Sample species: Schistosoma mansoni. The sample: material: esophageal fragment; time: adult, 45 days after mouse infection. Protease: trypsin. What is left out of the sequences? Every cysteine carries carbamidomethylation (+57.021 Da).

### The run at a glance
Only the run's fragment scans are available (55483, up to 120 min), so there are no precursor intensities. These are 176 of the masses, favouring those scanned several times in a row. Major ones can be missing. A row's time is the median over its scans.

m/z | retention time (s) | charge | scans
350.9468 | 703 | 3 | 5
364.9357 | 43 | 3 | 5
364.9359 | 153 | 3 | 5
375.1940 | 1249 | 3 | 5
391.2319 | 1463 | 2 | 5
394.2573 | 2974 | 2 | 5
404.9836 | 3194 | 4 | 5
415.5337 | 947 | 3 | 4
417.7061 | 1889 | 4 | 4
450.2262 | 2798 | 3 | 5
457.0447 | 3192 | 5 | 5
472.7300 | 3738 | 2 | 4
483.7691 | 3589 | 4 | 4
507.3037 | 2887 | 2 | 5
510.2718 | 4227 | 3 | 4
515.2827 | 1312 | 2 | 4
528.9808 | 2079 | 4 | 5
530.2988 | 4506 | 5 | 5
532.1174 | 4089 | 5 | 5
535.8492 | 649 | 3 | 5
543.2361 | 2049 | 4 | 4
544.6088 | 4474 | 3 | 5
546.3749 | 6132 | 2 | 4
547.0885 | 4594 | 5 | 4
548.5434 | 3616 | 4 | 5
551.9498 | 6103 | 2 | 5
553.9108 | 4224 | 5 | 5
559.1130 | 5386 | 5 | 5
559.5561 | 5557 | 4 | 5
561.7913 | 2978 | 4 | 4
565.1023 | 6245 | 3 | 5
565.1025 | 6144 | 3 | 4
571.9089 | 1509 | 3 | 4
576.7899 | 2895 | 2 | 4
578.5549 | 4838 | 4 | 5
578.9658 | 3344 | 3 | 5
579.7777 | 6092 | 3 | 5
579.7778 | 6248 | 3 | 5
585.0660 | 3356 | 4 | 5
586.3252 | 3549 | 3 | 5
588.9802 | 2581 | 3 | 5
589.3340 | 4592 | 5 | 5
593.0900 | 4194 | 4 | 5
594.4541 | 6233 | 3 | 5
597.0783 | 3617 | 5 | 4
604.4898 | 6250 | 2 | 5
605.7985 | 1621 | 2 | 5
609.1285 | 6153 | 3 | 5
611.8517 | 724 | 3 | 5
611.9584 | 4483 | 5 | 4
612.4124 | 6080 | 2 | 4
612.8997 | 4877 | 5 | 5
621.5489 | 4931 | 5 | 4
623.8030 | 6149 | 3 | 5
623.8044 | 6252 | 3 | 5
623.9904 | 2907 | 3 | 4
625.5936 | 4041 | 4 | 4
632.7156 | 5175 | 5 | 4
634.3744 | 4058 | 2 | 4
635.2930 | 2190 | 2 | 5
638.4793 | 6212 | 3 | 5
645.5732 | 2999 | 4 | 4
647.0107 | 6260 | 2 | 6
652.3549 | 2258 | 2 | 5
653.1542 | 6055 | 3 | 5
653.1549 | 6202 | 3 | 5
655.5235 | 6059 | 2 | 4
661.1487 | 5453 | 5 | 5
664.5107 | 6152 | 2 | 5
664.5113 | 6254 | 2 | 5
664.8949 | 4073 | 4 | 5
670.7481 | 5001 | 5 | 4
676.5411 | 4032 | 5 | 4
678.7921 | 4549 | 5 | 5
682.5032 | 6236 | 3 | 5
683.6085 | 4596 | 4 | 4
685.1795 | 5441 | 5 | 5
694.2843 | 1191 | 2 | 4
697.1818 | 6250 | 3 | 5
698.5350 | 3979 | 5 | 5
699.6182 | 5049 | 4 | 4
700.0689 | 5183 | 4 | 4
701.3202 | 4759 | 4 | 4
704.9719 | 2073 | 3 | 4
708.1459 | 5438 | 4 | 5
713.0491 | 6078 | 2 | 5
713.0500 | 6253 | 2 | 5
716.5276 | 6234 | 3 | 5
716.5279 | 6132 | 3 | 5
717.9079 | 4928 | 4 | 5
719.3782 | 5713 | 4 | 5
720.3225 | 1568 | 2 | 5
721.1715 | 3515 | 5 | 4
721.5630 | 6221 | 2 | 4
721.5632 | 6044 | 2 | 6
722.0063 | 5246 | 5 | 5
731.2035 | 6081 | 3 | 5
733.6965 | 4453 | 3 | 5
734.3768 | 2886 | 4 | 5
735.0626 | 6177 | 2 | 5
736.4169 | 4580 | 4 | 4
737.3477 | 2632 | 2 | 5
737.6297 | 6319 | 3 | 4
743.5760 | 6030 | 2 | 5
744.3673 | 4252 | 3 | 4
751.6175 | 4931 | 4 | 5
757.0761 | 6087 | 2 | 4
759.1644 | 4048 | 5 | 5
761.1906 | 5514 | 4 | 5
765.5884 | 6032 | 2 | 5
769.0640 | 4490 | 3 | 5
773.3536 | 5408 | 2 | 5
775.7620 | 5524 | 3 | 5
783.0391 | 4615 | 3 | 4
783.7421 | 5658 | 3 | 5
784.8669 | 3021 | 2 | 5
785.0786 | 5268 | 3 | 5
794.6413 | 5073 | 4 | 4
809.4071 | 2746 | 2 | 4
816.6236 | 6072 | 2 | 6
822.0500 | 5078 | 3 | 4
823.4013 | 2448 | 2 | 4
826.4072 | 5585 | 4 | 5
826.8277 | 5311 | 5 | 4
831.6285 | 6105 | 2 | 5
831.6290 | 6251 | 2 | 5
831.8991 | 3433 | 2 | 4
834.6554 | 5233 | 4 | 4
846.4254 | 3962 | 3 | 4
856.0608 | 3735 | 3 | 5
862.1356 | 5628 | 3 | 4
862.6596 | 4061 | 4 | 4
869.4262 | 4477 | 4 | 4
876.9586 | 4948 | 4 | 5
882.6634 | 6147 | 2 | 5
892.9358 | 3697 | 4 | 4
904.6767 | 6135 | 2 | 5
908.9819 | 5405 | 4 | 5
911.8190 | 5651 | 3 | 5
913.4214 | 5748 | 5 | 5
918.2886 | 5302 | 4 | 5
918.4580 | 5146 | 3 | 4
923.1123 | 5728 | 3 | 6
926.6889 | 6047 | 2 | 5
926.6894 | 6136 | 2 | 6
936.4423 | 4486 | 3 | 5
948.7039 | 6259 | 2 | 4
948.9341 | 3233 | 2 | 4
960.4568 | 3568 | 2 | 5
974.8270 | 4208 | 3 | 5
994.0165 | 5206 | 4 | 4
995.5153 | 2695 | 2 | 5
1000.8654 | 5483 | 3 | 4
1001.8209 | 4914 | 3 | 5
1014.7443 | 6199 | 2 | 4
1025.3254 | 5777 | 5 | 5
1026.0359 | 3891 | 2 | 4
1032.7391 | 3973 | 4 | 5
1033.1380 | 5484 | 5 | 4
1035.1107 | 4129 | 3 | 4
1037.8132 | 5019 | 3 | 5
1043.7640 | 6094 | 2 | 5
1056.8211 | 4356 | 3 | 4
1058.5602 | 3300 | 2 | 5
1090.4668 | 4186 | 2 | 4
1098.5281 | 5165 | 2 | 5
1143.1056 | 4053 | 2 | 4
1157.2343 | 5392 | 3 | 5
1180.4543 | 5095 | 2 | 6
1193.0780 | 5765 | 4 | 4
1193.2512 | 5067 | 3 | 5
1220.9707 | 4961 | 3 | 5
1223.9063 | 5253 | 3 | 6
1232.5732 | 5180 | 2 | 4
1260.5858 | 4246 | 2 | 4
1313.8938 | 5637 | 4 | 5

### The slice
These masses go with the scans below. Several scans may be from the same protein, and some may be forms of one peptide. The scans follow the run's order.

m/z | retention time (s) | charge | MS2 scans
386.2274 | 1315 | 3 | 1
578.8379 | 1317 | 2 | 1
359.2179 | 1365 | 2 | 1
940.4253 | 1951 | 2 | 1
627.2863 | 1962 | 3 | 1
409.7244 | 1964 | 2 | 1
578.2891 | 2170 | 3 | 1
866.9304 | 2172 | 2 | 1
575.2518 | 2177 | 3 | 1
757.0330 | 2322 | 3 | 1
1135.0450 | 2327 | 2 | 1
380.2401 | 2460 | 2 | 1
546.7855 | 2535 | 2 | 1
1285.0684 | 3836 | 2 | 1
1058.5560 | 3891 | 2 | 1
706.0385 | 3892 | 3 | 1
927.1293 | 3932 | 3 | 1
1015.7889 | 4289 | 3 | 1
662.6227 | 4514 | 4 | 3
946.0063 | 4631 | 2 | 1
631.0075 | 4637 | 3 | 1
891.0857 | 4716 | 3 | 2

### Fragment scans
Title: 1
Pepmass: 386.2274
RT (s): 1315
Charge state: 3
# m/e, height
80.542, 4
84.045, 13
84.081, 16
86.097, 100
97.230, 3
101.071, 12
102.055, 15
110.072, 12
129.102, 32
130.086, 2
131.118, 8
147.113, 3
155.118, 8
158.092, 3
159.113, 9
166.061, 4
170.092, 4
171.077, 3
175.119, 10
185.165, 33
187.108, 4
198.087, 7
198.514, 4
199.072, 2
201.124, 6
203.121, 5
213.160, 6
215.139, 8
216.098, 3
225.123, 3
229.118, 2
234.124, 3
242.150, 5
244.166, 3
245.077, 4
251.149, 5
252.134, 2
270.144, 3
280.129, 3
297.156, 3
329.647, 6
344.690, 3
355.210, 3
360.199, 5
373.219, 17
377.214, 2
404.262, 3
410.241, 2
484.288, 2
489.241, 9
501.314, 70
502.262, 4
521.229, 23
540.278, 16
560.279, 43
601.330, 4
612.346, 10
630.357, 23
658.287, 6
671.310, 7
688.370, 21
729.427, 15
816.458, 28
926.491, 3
Candidate sequences: {"VLQSVEPTRK": "almost certain"}
Fragment annotation: 84.045: imm E-H2O; 84.081: imm K-NH3; 86.097: imm L/I; 101.071: imm Q; 102.055: imm E; 129.102: y1-H2O; 130.086: y1-NH3; 147.113: y1; 159.113: SV-CO internal; 185.165: a2; 187.108: SV internal; 198.087: QS-H2O internal; 201.124: VE-CO internal; 213.160: b2; 216.098: QS internal; 229.118: VE internal; 242.150: LQ internal; 355.210: PTR internal; 404.262: y3; 410.241: b4-H2O; 484.288: y4-NH3; 501.314: y4; 612.346: y5-H2O; 630.357: y5; 729.427: y6; 816.458: y7
Looks chimeric with: LEDLKAENAR, charge 3, m/z 386.88; its peaks: 175.119: y1; 360.199: y3; 489.241: y4; 560.279: y5; 688.370: y6

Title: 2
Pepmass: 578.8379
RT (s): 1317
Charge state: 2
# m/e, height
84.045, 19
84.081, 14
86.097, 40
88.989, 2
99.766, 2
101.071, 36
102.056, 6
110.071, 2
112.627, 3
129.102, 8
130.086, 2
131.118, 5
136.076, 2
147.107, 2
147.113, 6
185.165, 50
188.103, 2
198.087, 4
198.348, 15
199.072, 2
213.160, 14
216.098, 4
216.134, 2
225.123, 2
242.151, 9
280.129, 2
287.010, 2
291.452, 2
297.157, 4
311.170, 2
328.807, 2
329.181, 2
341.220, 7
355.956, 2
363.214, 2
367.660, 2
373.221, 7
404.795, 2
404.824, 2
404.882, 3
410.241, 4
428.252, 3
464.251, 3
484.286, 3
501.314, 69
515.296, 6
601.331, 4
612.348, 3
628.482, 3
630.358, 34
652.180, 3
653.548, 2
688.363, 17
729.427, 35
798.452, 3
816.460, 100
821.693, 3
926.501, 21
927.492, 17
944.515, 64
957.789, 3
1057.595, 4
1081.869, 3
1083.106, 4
Same neutral mass as scan 1, in a different charge state and at about the same time. Recurring here: that scan's b2, y1, y4, y5, y6 and y7.
Candidate sequences: {"VLQSVEPTRK": "almost certain"}
Fragment annotation: 84.045: imm E-H2O; 84.081: imm K-NH3; 86.097: imm L/I; 101.071: imm Q; 102.056: imm E; 129.102: y1-H2O; 130.086: y1-NH3; 147.113: y1; 185.165: a2; 188.103: QS-CO internal; 198.087: QS-H2O internal; 213.160: b2; 216.098: QS internal; 242.151: LQ internal; 311.170: LQS-H2O internal; 329.181: LQS internal; 341.220: b3; 410.241: b4-H2O; 428.252: b4; 464.251: y8-NH3²⁺; 484.286: y4-NH3; 501.314: y4; 612.348: y5-H2O; 630.358: y5; 729.427: y6; 798.452: y7-H2O; 816.460: y7; 926.501: y8-H2O; 927.492: y8-NH3; 944.515: y8; 1057.595: y9

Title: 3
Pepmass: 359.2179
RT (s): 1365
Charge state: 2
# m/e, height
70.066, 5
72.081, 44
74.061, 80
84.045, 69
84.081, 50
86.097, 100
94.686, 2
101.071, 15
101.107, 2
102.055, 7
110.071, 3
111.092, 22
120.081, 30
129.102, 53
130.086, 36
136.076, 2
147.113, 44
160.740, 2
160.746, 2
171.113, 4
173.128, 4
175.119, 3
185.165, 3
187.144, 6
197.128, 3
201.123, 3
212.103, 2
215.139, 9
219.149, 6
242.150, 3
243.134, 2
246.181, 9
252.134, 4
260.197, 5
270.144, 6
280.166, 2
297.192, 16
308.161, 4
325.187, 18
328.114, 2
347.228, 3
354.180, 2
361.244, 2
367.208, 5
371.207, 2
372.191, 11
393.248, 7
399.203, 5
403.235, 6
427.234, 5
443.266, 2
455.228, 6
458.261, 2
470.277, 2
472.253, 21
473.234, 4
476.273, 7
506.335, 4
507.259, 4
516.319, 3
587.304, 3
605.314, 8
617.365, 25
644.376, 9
Candidate sequences: unknown

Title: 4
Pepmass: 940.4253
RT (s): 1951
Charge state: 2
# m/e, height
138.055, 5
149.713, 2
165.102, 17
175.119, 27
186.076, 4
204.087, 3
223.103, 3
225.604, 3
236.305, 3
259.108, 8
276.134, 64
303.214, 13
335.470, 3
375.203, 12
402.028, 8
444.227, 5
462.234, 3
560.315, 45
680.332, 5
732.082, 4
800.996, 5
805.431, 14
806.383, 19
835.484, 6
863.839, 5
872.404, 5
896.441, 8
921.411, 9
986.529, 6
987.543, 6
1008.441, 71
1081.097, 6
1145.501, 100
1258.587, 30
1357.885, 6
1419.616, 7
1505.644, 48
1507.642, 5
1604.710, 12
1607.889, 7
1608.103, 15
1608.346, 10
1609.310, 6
Candidate sequences: {"FQVSCIHSDMDQEKR": "almost certain"}
Fragment annotation: 175.119: y1; 259.108: b2-NH3; 276.134: b2; 303.214: y2; 375.203: b3; 444.227: b4-H2O; 462.234: b4; 560.315: y4; 806.383: y6; 872.404: b7; 921.411: y7; 1008.441: y8; 1145.501: y9; 1258.587: y10; 1505.644: y12; 1604.710: y13

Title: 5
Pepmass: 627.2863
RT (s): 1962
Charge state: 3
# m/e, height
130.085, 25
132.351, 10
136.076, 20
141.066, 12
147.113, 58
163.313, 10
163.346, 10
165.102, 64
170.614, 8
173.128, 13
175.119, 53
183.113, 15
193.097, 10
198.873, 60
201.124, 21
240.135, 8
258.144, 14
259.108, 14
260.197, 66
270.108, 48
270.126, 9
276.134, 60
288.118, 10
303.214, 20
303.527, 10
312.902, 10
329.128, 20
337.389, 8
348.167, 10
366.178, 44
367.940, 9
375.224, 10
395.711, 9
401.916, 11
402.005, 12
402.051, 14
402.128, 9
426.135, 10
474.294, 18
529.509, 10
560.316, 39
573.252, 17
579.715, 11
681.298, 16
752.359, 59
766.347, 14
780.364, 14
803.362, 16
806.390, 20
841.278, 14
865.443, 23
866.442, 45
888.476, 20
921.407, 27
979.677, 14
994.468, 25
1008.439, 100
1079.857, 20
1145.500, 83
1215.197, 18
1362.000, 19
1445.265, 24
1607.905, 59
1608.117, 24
Same neutral mass as scan 4, at another charge and at about the same time. Recurring here: scan 4's b2, y1, y2, y4, y6, y7, y8 and y9.
Candidate sequences: {"FQVSCIHSDMDQEKR": "almost certain"}
Fragment annotation: 175.119: y1; 259.108: b2-NH3; 276.134: b2; 303.214: y2; 560.316: y4; 573.252: y9²⁺; 806.390: y6; 921.407: y7; 1008.439: y8; 1145.500: y9

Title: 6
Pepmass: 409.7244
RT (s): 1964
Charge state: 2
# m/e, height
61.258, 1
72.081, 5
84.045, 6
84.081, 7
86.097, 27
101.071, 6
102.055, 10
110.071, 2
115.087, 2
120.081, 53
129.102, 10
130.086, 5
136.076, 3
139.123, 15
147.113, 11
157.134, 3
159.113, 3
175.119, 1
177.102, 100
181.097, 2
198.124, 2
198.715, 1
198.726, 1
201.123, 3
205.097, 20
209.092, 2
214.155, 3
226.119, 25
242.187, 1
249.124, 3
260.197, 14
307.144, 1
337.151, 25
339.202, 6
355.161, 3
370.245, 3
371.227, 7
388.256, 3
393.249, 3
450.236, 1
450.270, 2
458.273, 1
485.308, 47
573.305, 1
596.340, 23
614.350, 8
Candidate sequences: {"GFEPQIK": "almost certain"}
Fragment annotation: 84.045: imm E-H2O; 84.081: imm K-NH3; 86.097: imm L/I; 101.071: imm Q; 102.055: imm E; 120.081: imm F; 129.102: y1-H2O; 130.086: y1-NH3; 147.113: y1; 177.102: a2; 198.124: PQ-CO internal; 205.097: b2; 226.119: PQ internal; 242.187: y2-H2O; 260.197: y2; 337.151: EPQ-H2O internal; 339.202: PQI internal; 355.161: EPQ internal; 370.245: y3-H2O; 371.227: y3-NH3; 388.256: y3; 485.308: y4; 596.340: y5-H2O; 614.350: y5

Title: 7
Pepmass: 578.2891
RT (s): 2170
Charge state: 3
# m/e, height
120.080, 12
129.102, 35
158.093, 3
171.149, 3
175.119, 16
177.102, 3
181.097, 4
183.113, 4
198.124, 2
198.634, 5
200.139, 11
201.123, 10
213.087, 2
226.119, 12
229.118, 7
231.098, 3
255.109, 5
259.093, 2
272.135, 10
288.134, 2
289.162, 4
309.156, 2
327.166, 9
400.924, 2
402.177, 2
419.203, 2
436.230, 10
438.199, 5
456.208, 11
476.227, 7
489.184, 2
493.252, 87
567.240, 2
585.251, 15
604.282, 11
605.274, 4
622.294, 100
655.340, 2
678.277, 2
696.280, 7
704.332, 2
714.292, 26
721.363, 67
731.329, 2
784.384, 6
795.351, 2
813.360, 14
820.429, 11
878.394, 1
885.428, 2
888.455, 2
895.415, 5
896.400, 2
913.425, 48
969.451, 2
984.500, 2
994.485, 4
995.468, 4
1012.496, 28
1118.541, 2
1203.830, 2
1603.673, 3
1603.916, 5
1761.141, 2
Candidate sequences: {"AKPQTEEEVVEGFNR": "highly likely", "KAPQTEEEVVEGFNR": "less likely"}
The peaks leave doubt about the order of one residue pair.
Fragment annotation (best match): 120.080: imm F; 158.093: y1-NH3; 175.119: y1; 183.113: b2-NH3; 198.124: PQ-CO internal; 200.139: b2; 201.123: EV-CO internal; 213.087: TE-H2O internal; 226.119: PQ internal; 229.118: EV internal; 231.098: TE internal; 259.093: EE internal; 272.135: y2-NH3; 289.162: y2; 309.156: PQT-H2O internal; 327.166: PQT internal; 419.203: y3-NH3; 436.230: y3; 456.208: PQTE internal; 476.227: y4-NH3; 489.184: TEEE internal; 493.252: y4; 585.251: PQTEE internal; 604.282: y10²⁺; 605.274: y5-NH3; 622.294: y5; 655.340: b6; 704.332: y6-NH3; 714.292: PQTEEE internal; 721.363: y6; 784.384: b7; 820.429: y7; 885.428: a8; 895.415: b8-H2O; 896.400: b8-NH3; 913.425: b8; 984.500: a9; 994.485: b9-H2O; 995.468: b9-NH3; 1012.496: b9

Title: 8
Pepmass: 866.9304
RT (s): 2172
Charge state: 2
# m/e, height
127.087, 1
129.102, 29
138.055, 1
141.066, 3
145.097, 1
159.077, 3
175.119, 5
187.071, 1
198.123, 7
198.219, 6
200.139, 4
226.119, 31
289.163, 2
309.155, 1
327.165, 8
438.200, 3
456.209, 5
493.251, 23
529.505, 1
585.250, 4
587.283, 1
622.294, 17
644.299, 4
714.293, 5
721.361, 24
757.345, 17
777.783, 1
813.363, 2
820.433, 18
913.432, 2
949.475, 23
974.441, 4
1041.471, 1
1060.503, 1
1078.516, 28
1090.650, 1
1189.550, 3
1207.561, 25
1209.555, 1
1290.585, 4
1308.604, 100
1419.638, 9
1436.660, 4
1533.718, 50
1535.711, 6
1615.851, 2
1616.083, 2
Same neutral mass as scan 7, in a different charge state and at about the same time. Shared peaks include that scan's b2, b8, y1, y2, y4, y5, y6 and y7.
Candidate sequences: {"AKPQTEEEVVEGFNR": "almost certain"}
Fragment annotation: 159.077: EG-CO internal; 175.119: y1; 187.071: EG internal; 198.123: PQ-CO internal; 200.139: b2; 226.119: PQ internal; 289.163: y2; 309.155: PQT-H2O internal; 327.165: PQT internal; 456.209: PQTE internal; 493.251: y4; 585.250: PQTEE internal; 622.294: y5; 714.293: PQTEEE internal; 721.361: y6; 820.433: y7; 913.432: b8; 949.475: y8; 1060.503: y9-H2O; 1078.516: y9; 1189.550: y10-H2O; 1207.561: y10; 1290.585: y11-H2O; 1308.604: y11; 1419.638: y12-NH3; 1436.660: y12; 1533.718: y13

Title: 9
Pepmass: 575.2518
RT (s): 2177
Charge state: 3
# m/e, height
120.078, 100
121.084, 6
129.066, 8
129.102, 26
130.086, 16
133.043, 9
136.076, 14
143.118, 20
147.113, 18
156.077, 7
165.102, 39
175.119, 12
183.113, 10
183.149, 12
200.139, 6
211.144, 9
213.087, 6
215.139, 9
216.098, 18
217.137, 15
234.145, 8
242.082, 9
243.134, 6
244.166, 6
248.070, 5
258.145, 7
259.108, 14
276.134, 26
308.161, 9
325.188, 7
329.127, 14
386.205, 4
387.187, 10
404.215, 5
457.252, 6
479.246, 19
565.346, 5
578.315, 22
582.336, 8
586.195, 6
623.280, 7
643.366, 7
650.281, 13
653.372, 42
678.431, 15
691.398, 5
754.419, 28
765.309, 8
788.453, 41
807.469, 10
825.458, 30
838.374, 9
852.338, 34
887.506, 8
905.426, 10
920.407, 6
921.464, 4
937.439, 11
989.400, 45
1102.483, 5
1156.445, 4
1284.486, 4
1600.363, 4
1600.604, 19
Relative to scan 4, this peptide measures about 156.10 Da lighter. The peaks in common include that scan's b2. Moved by the same mass: scan 4's y2 to 147.113 (y1 here), y4 to 404.215 (y3 here), y6 to 650.281 (y5 here), y7 to 765.309 (y6 here), y8 to 852.338 (y7 here).
Candidate sequences: {"FQVSCIHSDMDQEK": "almost certain"}
Fragment annotation: 129.102: y1-H2O; 130.086: y1-NH3; 133.043: imm C(cam); 147.113: y1; 258.145: y2-H2O; 259.108: b2-NH3; 276.134: b2; 386.205: y3-H2O; 387.187: y3-NH3; 404.215: y3; 650.281: y5; 765.309: y6; 852.338: y7; 989.400: y8; 1102.483: y9

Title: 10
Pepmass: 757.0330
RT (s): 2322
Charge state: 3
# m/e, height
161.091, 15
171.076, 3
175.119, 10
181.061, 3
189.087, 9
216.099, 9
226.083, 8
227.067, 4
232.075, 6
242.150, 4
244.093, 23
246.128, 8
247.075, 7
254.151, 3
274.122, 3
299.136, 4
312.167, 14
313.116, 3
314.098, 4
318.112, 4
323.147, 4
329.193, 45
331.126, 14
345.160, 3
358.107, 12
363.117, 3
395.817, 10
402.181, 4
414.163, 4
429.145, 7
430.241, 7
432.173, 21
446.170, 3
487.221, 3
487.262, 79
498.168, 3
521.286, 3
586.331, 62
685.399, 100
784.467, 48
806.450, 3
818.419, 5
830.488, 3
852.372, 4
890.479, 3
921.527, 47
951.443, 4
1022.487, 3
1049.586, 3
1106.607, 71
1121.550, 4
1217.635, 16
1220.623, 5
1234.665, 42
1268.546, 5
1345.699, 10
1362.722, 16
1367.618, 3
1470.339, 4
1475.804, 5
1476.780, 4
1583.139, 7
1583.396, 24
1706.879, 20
Candidate sequences: {"TSQDMACLQQGQHVVVGTPGR": "almost certain"}
Fragment annotation: 161.091: a2; 171.076: b2-H2O; 175.119: y1; 189.087: b2; 216.099: SQ internal; 232.075: AC internal; 242.150: LQ internal; 244.093: QD internal; 246.128: CL-CO internal; 247.075: DM internal; 274.122: CL internal; 299.136: b3-H2O; 312.167: y3-NH3; 313.116: SQD-H2O internal; 318.112: DMA internal; 323.147: GQH internal; 329.193: y3; 331.126: SQD internal; 345.160: ACL internal; 363.117: MAC internal; 402.181: CLQ internal; 414.163: b4-H2O; 430.241: y4; 432.173: b4; 446.170: QDMA internal; 487.262: y5; 586.331: y6; 685.399: y7; 784.467: y8; 818.419: y15²⁺; 921.527: y9; 1049.586: y10; 1106.607: y11; 1217.635: y12-NH3; 1234.665: y12; 1345.699: y13-NH3; 1362.722: y13; 1475.804: y14; 1706.879: y16

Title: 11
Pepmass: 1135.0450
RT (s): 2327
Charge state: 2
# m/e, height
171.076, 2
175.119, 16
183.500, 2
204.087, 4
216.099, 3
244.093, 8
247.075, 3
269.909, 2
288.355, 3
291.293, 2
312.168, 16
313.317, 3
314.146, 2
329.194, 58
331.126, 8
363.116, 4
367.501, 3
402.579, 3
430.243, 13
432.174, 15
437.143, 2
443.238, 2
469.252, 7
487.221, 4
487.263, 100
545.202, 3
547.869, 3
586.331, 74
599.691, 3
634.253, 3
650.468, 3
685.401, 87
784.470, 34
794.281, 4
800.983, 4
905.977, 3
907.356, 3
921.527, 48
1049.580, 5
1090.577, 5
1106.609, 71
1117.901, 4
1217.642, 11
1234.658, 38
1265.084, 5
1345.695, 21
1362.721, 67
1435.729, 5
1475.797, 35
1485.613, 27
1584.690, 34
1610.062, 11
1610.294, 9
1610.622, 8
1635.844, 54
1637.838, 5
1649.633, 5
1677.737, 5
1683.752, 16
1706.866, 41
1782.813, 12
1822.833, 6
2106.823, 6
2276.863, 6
Same neutral mass as scan 10, in a different charge state and at about the same time. Recurring here: scan 10's y8, y9, y10, y11, y12, y13, y14 and y16.
Candidate sequences: {"TSQDMACLQQGQHVVVGTPGR": "almost certain"}
Fragment annotation: 171.076: b2-H2O; 175.119: y1; 216.099: SQ internal; 244.093: QD internal; 247.075: DM internal; 312.168: y3-NH3; 314.146: QQG internal; 329.194: y3; 331.126: SQD internal; 363.116: MAC internal; 430.243: y4; 432.174: b4; 469.252: y5-H2O; 487.263: y5; 545.202: b5-H2O; 586.331: y6; 634.253: b6; 685.401: y7; 784.470: y8; 794.281: b7; 907.356: b8; 921.527: y9; 1049.580: y10; 1106.609: y11; 1217.642: y12-NH3; 1234.658: y12; 1345.695: y13-NH3; 1362.721: y13; 1475.797: y14; 1485.613: b13; 1584.690: b14; 1635.844: y15; 1683.752: b15; 1706.866: y16; 1782.813: b16; 1822.833: b17-NH3

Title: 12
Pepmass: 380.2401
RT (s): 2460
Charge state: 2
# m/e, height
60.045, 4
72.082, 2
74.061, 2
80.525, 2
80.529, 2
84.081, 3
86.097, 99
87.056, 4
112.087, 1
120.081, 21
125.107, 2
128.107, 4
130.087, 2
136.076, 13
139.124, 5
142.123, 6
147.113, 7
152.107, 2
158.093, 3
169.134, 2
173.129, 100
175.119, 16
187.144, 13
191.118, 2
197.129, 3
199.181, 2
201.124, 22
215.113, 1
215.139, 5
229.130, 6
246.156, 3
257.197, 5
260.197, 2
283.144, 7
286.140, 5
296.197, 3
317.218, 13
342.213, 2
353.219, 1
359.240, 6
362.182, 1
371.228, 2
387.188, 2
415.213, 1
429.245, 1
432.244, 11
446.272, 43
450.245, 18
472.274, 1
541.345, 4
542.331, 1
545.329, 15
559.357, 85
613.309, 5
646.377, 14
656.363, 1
Candidate sequences: {"SILSIAR": "highly likely"}
Fragment annotation: 60.045: a1; 86.097: imm L/I; 112.087: imm R-NH3; 158.093: y1-NH3; 173.129: a2; 175.119: y1; 201.124: b2; 229.130: y2-NH3; 246.156: y2; 296.197: b3-H2O; 342.213: y3-NH3; 359.240: y3; 429.245: y4-NH3; 446.272: y4; 541.345: y5-H2O; 542.331: y5-NH3; 559.357: y5

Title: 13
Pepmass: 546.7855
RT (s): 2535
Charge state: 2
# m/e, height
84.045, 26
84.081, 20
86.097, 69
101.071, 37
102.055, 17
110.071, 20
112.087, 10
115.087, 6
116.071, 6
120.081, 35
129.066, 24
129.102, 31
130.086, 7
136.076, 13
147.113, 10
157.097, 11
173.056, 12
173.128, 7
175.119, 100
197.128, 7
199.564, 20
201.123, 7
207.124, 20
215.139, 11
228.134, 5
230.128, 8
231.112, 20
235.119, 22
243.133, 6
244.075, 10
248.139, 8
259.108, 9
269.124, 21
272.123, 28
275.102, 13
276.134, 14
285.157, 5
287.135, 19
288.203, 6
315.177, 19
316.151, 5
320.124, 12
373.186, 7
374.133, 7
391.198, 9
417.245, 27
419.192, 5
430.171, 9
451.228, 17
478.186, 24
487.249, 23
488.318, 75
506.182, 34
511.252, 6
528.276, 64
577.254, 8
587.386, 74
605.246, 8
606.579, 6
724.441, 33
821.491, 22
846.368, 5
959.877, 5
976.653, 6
Candidate sequences: {"[Gln->pyro-Glu]-QCPHVSLLR": "almost certain"}
Fragment annotation: 84.045: a1; 86.097: imm L/I; 101.071: imm Q; 110.071: imm H; 112.087: imm R-NH3; 175.119: y1; 244.075: a2; 288.203: y2; 478.186: a4; 488.318: y4; 506.182: b4; 577.254: a5; 587.386: y5; 605.246: b5; 724.441: y6; 821.491: y7

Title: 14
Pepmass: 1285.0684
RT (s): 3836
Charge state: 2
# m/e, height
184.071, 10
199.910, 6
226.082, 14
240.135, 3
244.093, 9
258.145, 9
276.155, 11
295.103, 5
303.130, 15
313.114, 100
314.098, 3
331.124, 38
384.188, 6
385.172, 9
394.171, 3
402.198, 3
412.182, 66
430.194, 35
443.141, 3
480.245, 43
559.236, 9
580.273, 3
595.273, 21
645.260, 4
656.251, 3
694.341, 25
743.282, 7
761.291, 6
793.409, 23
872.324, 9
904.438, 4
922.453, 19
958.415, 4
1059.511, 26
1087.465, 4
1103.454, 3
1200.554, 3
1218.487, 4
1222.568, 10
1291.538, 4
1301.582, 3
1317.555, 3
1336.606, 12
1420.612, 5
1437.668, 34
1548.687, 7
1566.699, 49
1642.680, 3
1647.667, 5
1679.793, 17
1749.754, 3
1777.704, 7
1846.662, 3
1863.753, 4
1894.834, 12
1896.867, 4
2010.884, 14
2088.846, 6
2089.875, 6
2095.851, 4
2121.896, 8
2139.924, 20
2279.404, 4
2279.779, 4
Candidate sequences: {"[Acetyl]-SNSVEDSEIETNYHEVVDGFEK": "almost certain"}
Fragment annotation: 226.082: b2-H2O; 244.093: b2; 258.145: y2-H2O; 276.155: y2; 303.130: a3; 313.114: b3-H2O; 314.098: b3-NH3; 331.124: b3; 402.198: a4; 412.182: b4-H2O; 430.194: b4; 480.245: y4; 559.236: b5; 595.273: y5; 656.251: b6-H2O; 694.341: y6; 743.282: b7-H2O; 761.291: b7; 793.409: y7; 872.324: b8-H2O; 904.438: y8-H2O; 922.453: y8; 1059.511: y9; 1222.568: y10; 1336.606: y11; 1437.668: y12; 1548.687: y13-H2O; 1566.699: y13; 1647.667: b14; 1679.793: y14; 2010.884: y17; 2089.875: b18; 2139.924: y18

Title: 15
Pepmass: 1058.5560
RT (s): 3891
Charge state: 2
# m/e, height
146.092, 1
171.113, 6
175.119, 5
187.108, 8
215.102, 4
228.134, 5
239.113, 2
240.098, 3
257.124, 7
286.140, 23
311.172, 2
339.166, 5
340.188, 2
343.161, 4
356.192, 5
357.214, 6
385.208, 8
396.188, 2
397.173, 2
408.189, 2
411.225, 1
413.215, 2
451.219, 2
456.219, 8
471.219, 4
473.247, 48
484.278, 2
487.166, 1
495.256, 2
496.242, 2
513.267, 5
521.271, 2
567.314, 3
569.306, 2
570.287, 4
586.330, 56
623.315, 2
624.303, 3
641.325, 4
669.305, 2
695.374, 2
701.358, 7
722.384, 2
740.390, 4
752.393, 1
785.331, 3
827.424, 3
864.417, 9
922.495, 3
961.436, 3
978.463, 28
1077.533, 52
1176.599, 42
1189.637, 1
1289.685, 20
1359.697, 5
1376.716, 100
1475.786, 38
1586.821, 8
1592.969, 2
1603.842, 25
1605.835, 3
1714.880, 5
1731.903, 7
Candidate sequences: {"GIDVQQVSLVVNYDLPSNR": "almost certain"}
Fragment annotation: 171.113: b2; 175.119: y1; 187.108: VS internal; 215.102: DV internal; 228.134: VQ internal; 257.124: QQ internal; 286.140: b3; 343.161: DVQ internal; 356.192: VQQ internal; 357.214: a4; 385.208: b4; 456.219: y4-NH3; 471.219: DVQQ internal; 473.247: y4; 495.256: b5-H2O; 496.242: b5-NH3; 513.267: b5; 569.306: y5-NH3; 586.330: y5; 623.315: b6-H2O; 624.303: b6-NH3; 641.325: b6; 701.358: y6; 722.384: b7-H2O; 740.390: b7; 827.424: b8; 864.417: y7; 922.495: b9-H2O; 961.436: y8-NH3; 978.463: y8; 1077.533: y9; 1176.599: y10; 1289.685: y11; 1359.697: y12-NH3; 1376.716: y12; 1475.786: y13; 1586.821: y14-NH3; 1603.842: y14; 1714.880: y15-NH3; 1731.903: y15

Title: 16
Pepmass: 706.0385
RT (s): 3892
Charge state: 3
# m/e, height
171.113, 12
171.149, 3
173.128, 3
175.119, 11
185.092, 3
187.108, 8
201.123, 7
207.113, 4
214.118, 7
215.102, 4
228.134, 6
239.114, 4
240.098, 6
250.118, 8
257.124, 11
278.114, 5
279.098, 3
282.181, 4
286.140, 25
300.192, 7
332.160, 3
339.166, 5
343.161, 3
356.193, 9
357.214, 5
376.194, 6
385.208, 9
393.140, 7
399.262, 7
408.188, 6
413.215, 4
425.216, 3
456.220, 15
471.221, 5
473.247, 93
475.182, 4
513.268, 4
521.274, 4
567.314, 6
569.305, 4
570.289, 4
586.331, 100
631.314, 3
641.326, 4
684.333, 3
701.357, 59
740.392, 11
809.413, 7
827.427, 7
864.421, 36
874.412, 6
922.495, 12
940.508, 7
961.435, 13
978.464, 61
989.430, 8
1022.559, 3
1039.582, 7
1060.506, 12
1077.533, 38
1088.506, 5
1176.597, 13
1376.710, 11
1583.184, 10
The same neutral mass as scan 15, at another charge and at about the same time. The peaks in common include scan 15's y4, y5, y6, y7, y8, y9, y10 and y12.
Candidate sequences: {"GIDVQQVSLVVNYDLPSNR": "almost certain"}
Fragment annotation: 171.113: b2; 173.128: SL-CO internal; 175.119: y1; 185.092: PS internal; 187.108: VS internal; 201.123: SL internal; 214.118: VN internal; 215.102: DV internal; 228.134: VQ internal; 250.118: NY-CO internal; 257.124: QQ internal; 278.114: NY internal; 279.098: YD internal; 282.181: VSL-H2O internal; 286.140: b3; 300.192: VSL internal; 343.161: DVQ internal; 356.193: VQQ internal; 357.214: a4; 376.194: y3; 385.208: b4; 393.140: NYD internal; 399.262: VSLV internal; 456.220: y4-NH3; 471.221: DVQQ internal; 473.247: y4; 513.268: b5; 569.305: y5-NH3; 586.331: y5; 641.326: b6; 684.333: y6-NH3; 701.357: y6; 740.392: b7; 809.413: b8-H2O; 827.427: b8; 864.421: y7; 922.495: b9-H2O; 940.508: b9; 961.435: y8-NH3; 978.464: y8; 1022.559: b10-NH3; 1039.582: b10; 1060.506: y9-NH3; 1077.533: y9; 1176.597: y10; 1376.710: y12

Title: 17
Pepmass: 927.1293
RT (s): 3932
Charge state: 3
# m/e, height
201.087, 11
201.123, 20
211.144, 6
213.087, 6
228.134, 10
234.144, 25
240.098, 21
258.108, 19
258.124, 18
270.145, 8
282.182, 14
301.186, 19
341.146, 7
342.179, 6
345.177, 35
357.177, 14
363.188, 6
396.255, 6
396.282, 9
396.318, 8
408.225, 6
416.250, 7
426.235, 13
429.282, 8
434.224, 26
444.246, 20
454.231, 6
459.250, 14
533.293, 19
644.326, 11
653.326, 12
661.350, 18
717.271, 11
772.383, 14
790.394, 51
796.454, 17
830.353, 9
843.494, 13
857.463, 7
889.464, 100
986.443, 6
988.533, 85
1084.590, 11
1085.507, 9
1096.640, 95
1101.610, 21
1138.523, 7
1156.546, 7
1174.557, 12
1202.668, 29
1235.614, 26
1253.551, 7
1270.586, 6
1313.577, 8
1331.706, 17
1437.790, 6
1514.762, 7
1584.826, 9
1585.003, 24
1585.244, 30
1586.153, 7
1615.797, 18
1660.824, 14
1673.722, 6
Candidate sequences: {"WAYSPIMTTLTDDTVNLNSANARPK": "about even"}
Fragment annotation: 258.124: b2; 857.463: y8; 1084.590: y10; 1514.762: y14; 1615.797: y15
Looks chimeric with: VTVPDSSGTGDLVLNNLPGVEALTKPGK, charge 3, m/z 926.84; its peaks: 201.123: b2; 301.186: y3; 429.282: y4; 843.494: y8; 1096.640: y11

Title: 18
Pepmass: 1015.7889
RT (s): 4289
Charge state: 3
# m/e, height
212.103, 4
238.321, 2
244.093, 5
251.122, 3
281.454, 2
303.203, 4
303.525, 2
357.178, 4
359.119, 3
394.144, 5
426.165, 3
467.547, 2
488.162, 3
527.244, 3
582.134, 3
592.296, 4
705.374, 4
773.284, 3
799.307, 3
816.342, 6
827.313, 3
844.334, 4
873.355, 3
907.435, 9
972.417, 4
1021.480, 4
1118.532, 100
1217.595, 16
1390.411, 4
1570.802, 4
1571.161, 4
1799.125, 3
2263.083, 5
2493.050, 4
Candidate sequences: {"MFDYTDVIDQDENEIVPNSDLSSDGVK": "highly likely"}
Fragment annotation: 212.103: PN internal; 244.093: DQ internal; 251.122: a2; 303.203: y3; 357.178: IDQ internal; 359.119: DQD internal; 394.144: b3; 426.165: FDY internal; 488.162: DQDE internal; 527.244: PNSDL internal; 592.296: y6; 705.374: y7; 773.284: b6; 907.435: y9; 1021.480: y10; 1118.532: y11; 1217.595: y12

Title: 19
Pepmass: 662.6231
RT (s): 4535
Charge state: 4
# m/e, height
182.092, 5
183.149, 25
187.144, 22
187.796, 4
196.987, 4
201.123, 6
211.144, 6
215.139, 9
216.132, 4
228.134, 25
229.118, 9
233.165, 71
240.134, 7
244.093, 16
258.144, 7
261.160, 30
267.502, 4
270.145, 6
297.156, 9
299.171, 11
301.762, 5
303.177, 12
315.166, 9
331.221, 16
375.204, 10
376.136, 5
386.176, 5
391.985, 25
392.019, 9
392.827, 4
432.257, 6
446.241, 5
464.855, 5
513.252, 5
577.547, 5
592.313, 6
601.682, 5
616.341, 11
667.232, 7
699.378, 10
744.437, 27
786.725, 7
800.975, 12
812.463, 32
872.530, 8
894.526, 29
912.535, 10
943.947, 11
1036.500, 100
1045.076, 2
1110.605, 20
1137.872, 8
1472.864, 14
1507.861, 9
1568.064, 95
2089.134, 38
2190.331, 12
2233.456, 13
Candidate sequences: no confident match
Seems to contain ions of: LGSRVEGIVEAANSLLPSYAADKER, charge 4, m/z 662.10; its peaks: 258.144: b3; 432.257: y3; 699.378: b7; 812.463: b8; 1036.500: y9

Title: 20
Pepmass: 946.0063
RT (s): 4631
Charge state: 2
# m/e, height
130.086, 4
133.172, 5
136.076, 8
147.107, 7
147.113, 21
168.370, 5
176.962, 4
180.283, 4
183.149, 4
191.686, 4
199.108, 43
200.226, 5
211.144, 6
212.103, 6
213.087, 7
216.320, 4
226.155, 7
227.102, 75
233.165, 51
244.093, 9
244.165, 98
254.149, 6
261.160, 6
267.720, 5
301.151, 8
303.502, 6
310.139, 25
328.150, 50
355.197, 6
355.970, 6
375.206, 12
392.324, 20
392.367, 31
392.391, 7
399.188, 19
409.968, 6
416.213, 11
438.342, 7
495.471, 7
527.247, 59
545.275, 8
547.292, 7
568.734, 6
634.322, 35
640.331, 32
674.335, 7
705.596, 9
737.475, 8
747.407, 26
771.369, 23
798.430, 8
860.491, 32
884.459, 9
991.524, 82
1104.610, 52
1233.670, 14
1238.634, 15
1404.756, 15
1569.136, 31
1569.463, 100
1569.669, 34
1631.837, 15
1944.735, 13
Candidate sequences: {"FLPETAQIMLLSATMPK": "almost certain"}
Fragment annotation: 130.086: y1-NH3; 147.113: y1; 226.155: y2-H2O; 233.165: a2; 244.165: y2; 261.160: b2; 301.151: TAQ internal; 310.139: PET-H2O internal; 328.150: PET internal; 375.206: y3; 399.188: PETA internal; 527.247: PETAQ internal; 547.292: y5; 634.322: y6; 640.331: PETAQI internal; 747.407: y7; 860.491: y8; 991.524: y9; 1104.610: y10; 1404.756: y13

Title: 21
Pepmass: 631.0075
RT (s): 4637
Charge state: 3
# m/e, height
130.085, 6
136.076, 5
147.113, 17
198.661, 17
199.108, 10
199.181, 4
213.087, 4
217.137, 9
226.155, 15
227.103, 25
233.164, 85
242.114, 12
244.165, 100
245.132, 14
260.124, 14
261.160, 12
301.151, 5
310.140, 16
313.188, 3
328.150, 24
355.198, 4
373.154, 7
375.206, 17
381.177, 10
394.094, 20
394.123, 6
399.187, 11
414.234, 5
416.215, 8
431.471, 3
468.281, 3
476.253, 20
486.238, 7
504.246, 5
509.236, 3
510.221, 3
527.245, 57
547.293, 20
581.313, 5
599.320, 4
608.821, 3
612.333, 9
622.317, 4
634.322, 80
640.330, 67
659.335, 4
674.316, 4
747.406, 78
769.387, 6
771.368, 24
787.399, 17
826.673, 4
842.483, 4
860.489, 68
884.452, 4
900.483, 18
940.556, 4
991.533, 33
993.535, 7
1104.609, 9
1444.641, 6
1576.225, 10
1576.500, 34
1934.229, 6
The same neutral mass as scan 20, in a different charge state and at about the same time. Shared peaks include that scan's y2, y3, y5, y6, y7, y8, y9 and y10.
Candidate sequences: {"FLPETAQIMLLSATMPK": "almost certain"}
Fragment annotation: 130.085: y1-NH3; 147.113: y1; 199.108: PE-CO internal; 217.137: IM-CO internal; 226.155: y2-H2O; 227.103: PE internal; 233.164: a2; 242.114: SAT-H2O internal; 244.165: y2; 245.132: IM internal; 260.124: SAT internal; 261.160: b2; 301.151: TAQ internal; 310.140: PET-H2O internal; 313.188: AQI internal; 328.150: PET internal; 375.206: y3; 399.187: PETA internal; 414.234: TAQI internal; 476.253: y4; 527.245: PETAQ internal; 547.293: y5; 634.322: y6; 640.330: PETAQI internal; 659.335: b6; 747.406: y7; 769.387: b7-H2O; 787.399: b7; 842.483: y8-H2O; 860.489: y8; 900.483: b8; 991.533: y9; 1104.609: y10

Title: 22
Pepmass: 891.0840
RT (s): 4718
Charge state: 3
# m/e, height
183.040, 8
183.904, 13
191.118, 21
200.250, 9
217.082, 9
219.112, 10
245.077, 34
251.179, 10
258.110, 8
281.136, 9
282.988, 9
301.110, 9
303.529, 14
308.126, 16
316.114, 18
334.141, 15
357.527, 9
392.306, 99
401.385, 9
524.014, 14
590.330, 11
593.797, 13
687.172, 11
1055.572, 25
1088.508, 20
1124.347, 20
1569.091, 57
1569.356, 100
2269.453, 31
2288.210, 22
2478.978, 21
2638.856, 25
Candidate sequences: {"AFDEAADEYFESQLHEEVSTLLK": "about even"}
Fragment annotation: 191.118: a2; 219.112: b2; 334.141: b3; 1055.572: y9

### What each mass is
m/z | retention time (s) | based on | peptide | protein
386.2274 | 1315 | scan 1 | VLQSVEPTRK | Putative prefoldin subunit 2 (G4VFN5)
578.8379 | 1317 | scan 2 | VLQSVEPTRK | Putative prefoldin subunit 2 (G4VFN5)
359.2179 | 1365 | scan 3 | unassigned | -
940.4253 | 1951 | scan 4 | FQVSCIHSDMDQEKR | RNA helicase (G4LXB6)
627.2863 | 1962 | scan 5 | FQVSCIHSDMDQEKR | RNA helicase (G4LXB6)
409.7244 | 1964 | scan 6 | GFEPQIK | RNA helicase (G4LXB6)
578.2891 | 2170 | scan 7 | AKPQTEEEVVEGFNR | Putative prefoldin subunit 2 (G4VFN5)
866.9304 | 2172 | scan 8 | AKPQTEEEVVEGFNR | Putative prefoldin subunit 2 (G4VFN5)
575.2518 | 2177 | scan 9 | FQVSCIHSDMDQEK | RNA helicase (G4LXB6)
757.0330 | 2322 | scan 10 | TSQDMACLQQGQHVVVGTPGR | RNA helicase (G4LXB6)
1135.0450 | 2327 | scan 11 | TSQDMACLQQGQHVVVGTPGR | RNA helicase (G4LXB6)
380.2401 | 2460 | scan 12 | SILSIAR | RNA helicase (G4LXB6)
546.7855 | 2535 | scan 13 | [Gln->pyro-Glu]-QCPHVSLLR | Putative cap binding protein (A0A3Q0KDZ2)
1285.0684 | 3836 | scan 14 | [Acetyl]-SNSVEDSEIETNYHEVVDGFEK | RNA helicase (G4LXB6)
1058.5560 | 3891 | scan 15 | GIDVQQVSLVVNYDLPSNR | RNA helicase (G4LXB6)
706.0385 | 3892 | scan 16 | GIDVQQVSLVVNYDLPSNR | RNA helicase (G4LXB6)
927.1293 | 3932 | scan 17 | WAYSPIMTTLTDDTVNLNSANARPK (uncertain) | Putative cap binding protein (A0A3Q0KDZ2), if the peptide is right
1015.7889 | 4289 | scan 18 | MFDYTDVIDQDENEIVPNSDLSSDGVK | Putative cap binding protein (A0A3Q0KDZ2)
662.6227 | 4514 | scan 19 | unassigned | -
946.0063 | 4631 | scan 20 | FLPETAQIMLLSATMPK | RNA helicase (G4LXB6)
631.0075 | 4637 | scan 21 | FLPETAQIMLLSATMPK | RNA helicase (G4LXB6)
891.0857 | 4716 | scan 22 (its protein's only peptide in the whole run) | AFDEAADEYFESQLHEEVSTLLK (uncertain) | Histone acetyltransferase type B catalytic subunit (A0A3Q0KTR2), if the peptide is right (rests on one peptide)

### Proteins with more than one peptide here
- Scans 1, 2, 7 and 8: 2 peptides of Putative prefoldin subunit 2 (G4VFN5). These scans cover residues 9-23 and 51-60 of its 143 residues.
- Scans 4, 5, 6, 9, 10, 11, 12, 14, 15, 16, 20 and 21: 8 peptides of RNA helicase (G4LXB6). These scans cover residues 2-23, 127-147, 177-183, 188-211, 283-297 and 321-339 of its 392 residues.
- Scans 13 and 18: 2 peptides of Putative cap binding protein (A0A3Q0KDZ2). These scans cover residues 204-212 and 288-314 of its 1013 residues. Scan 17 may belong here too.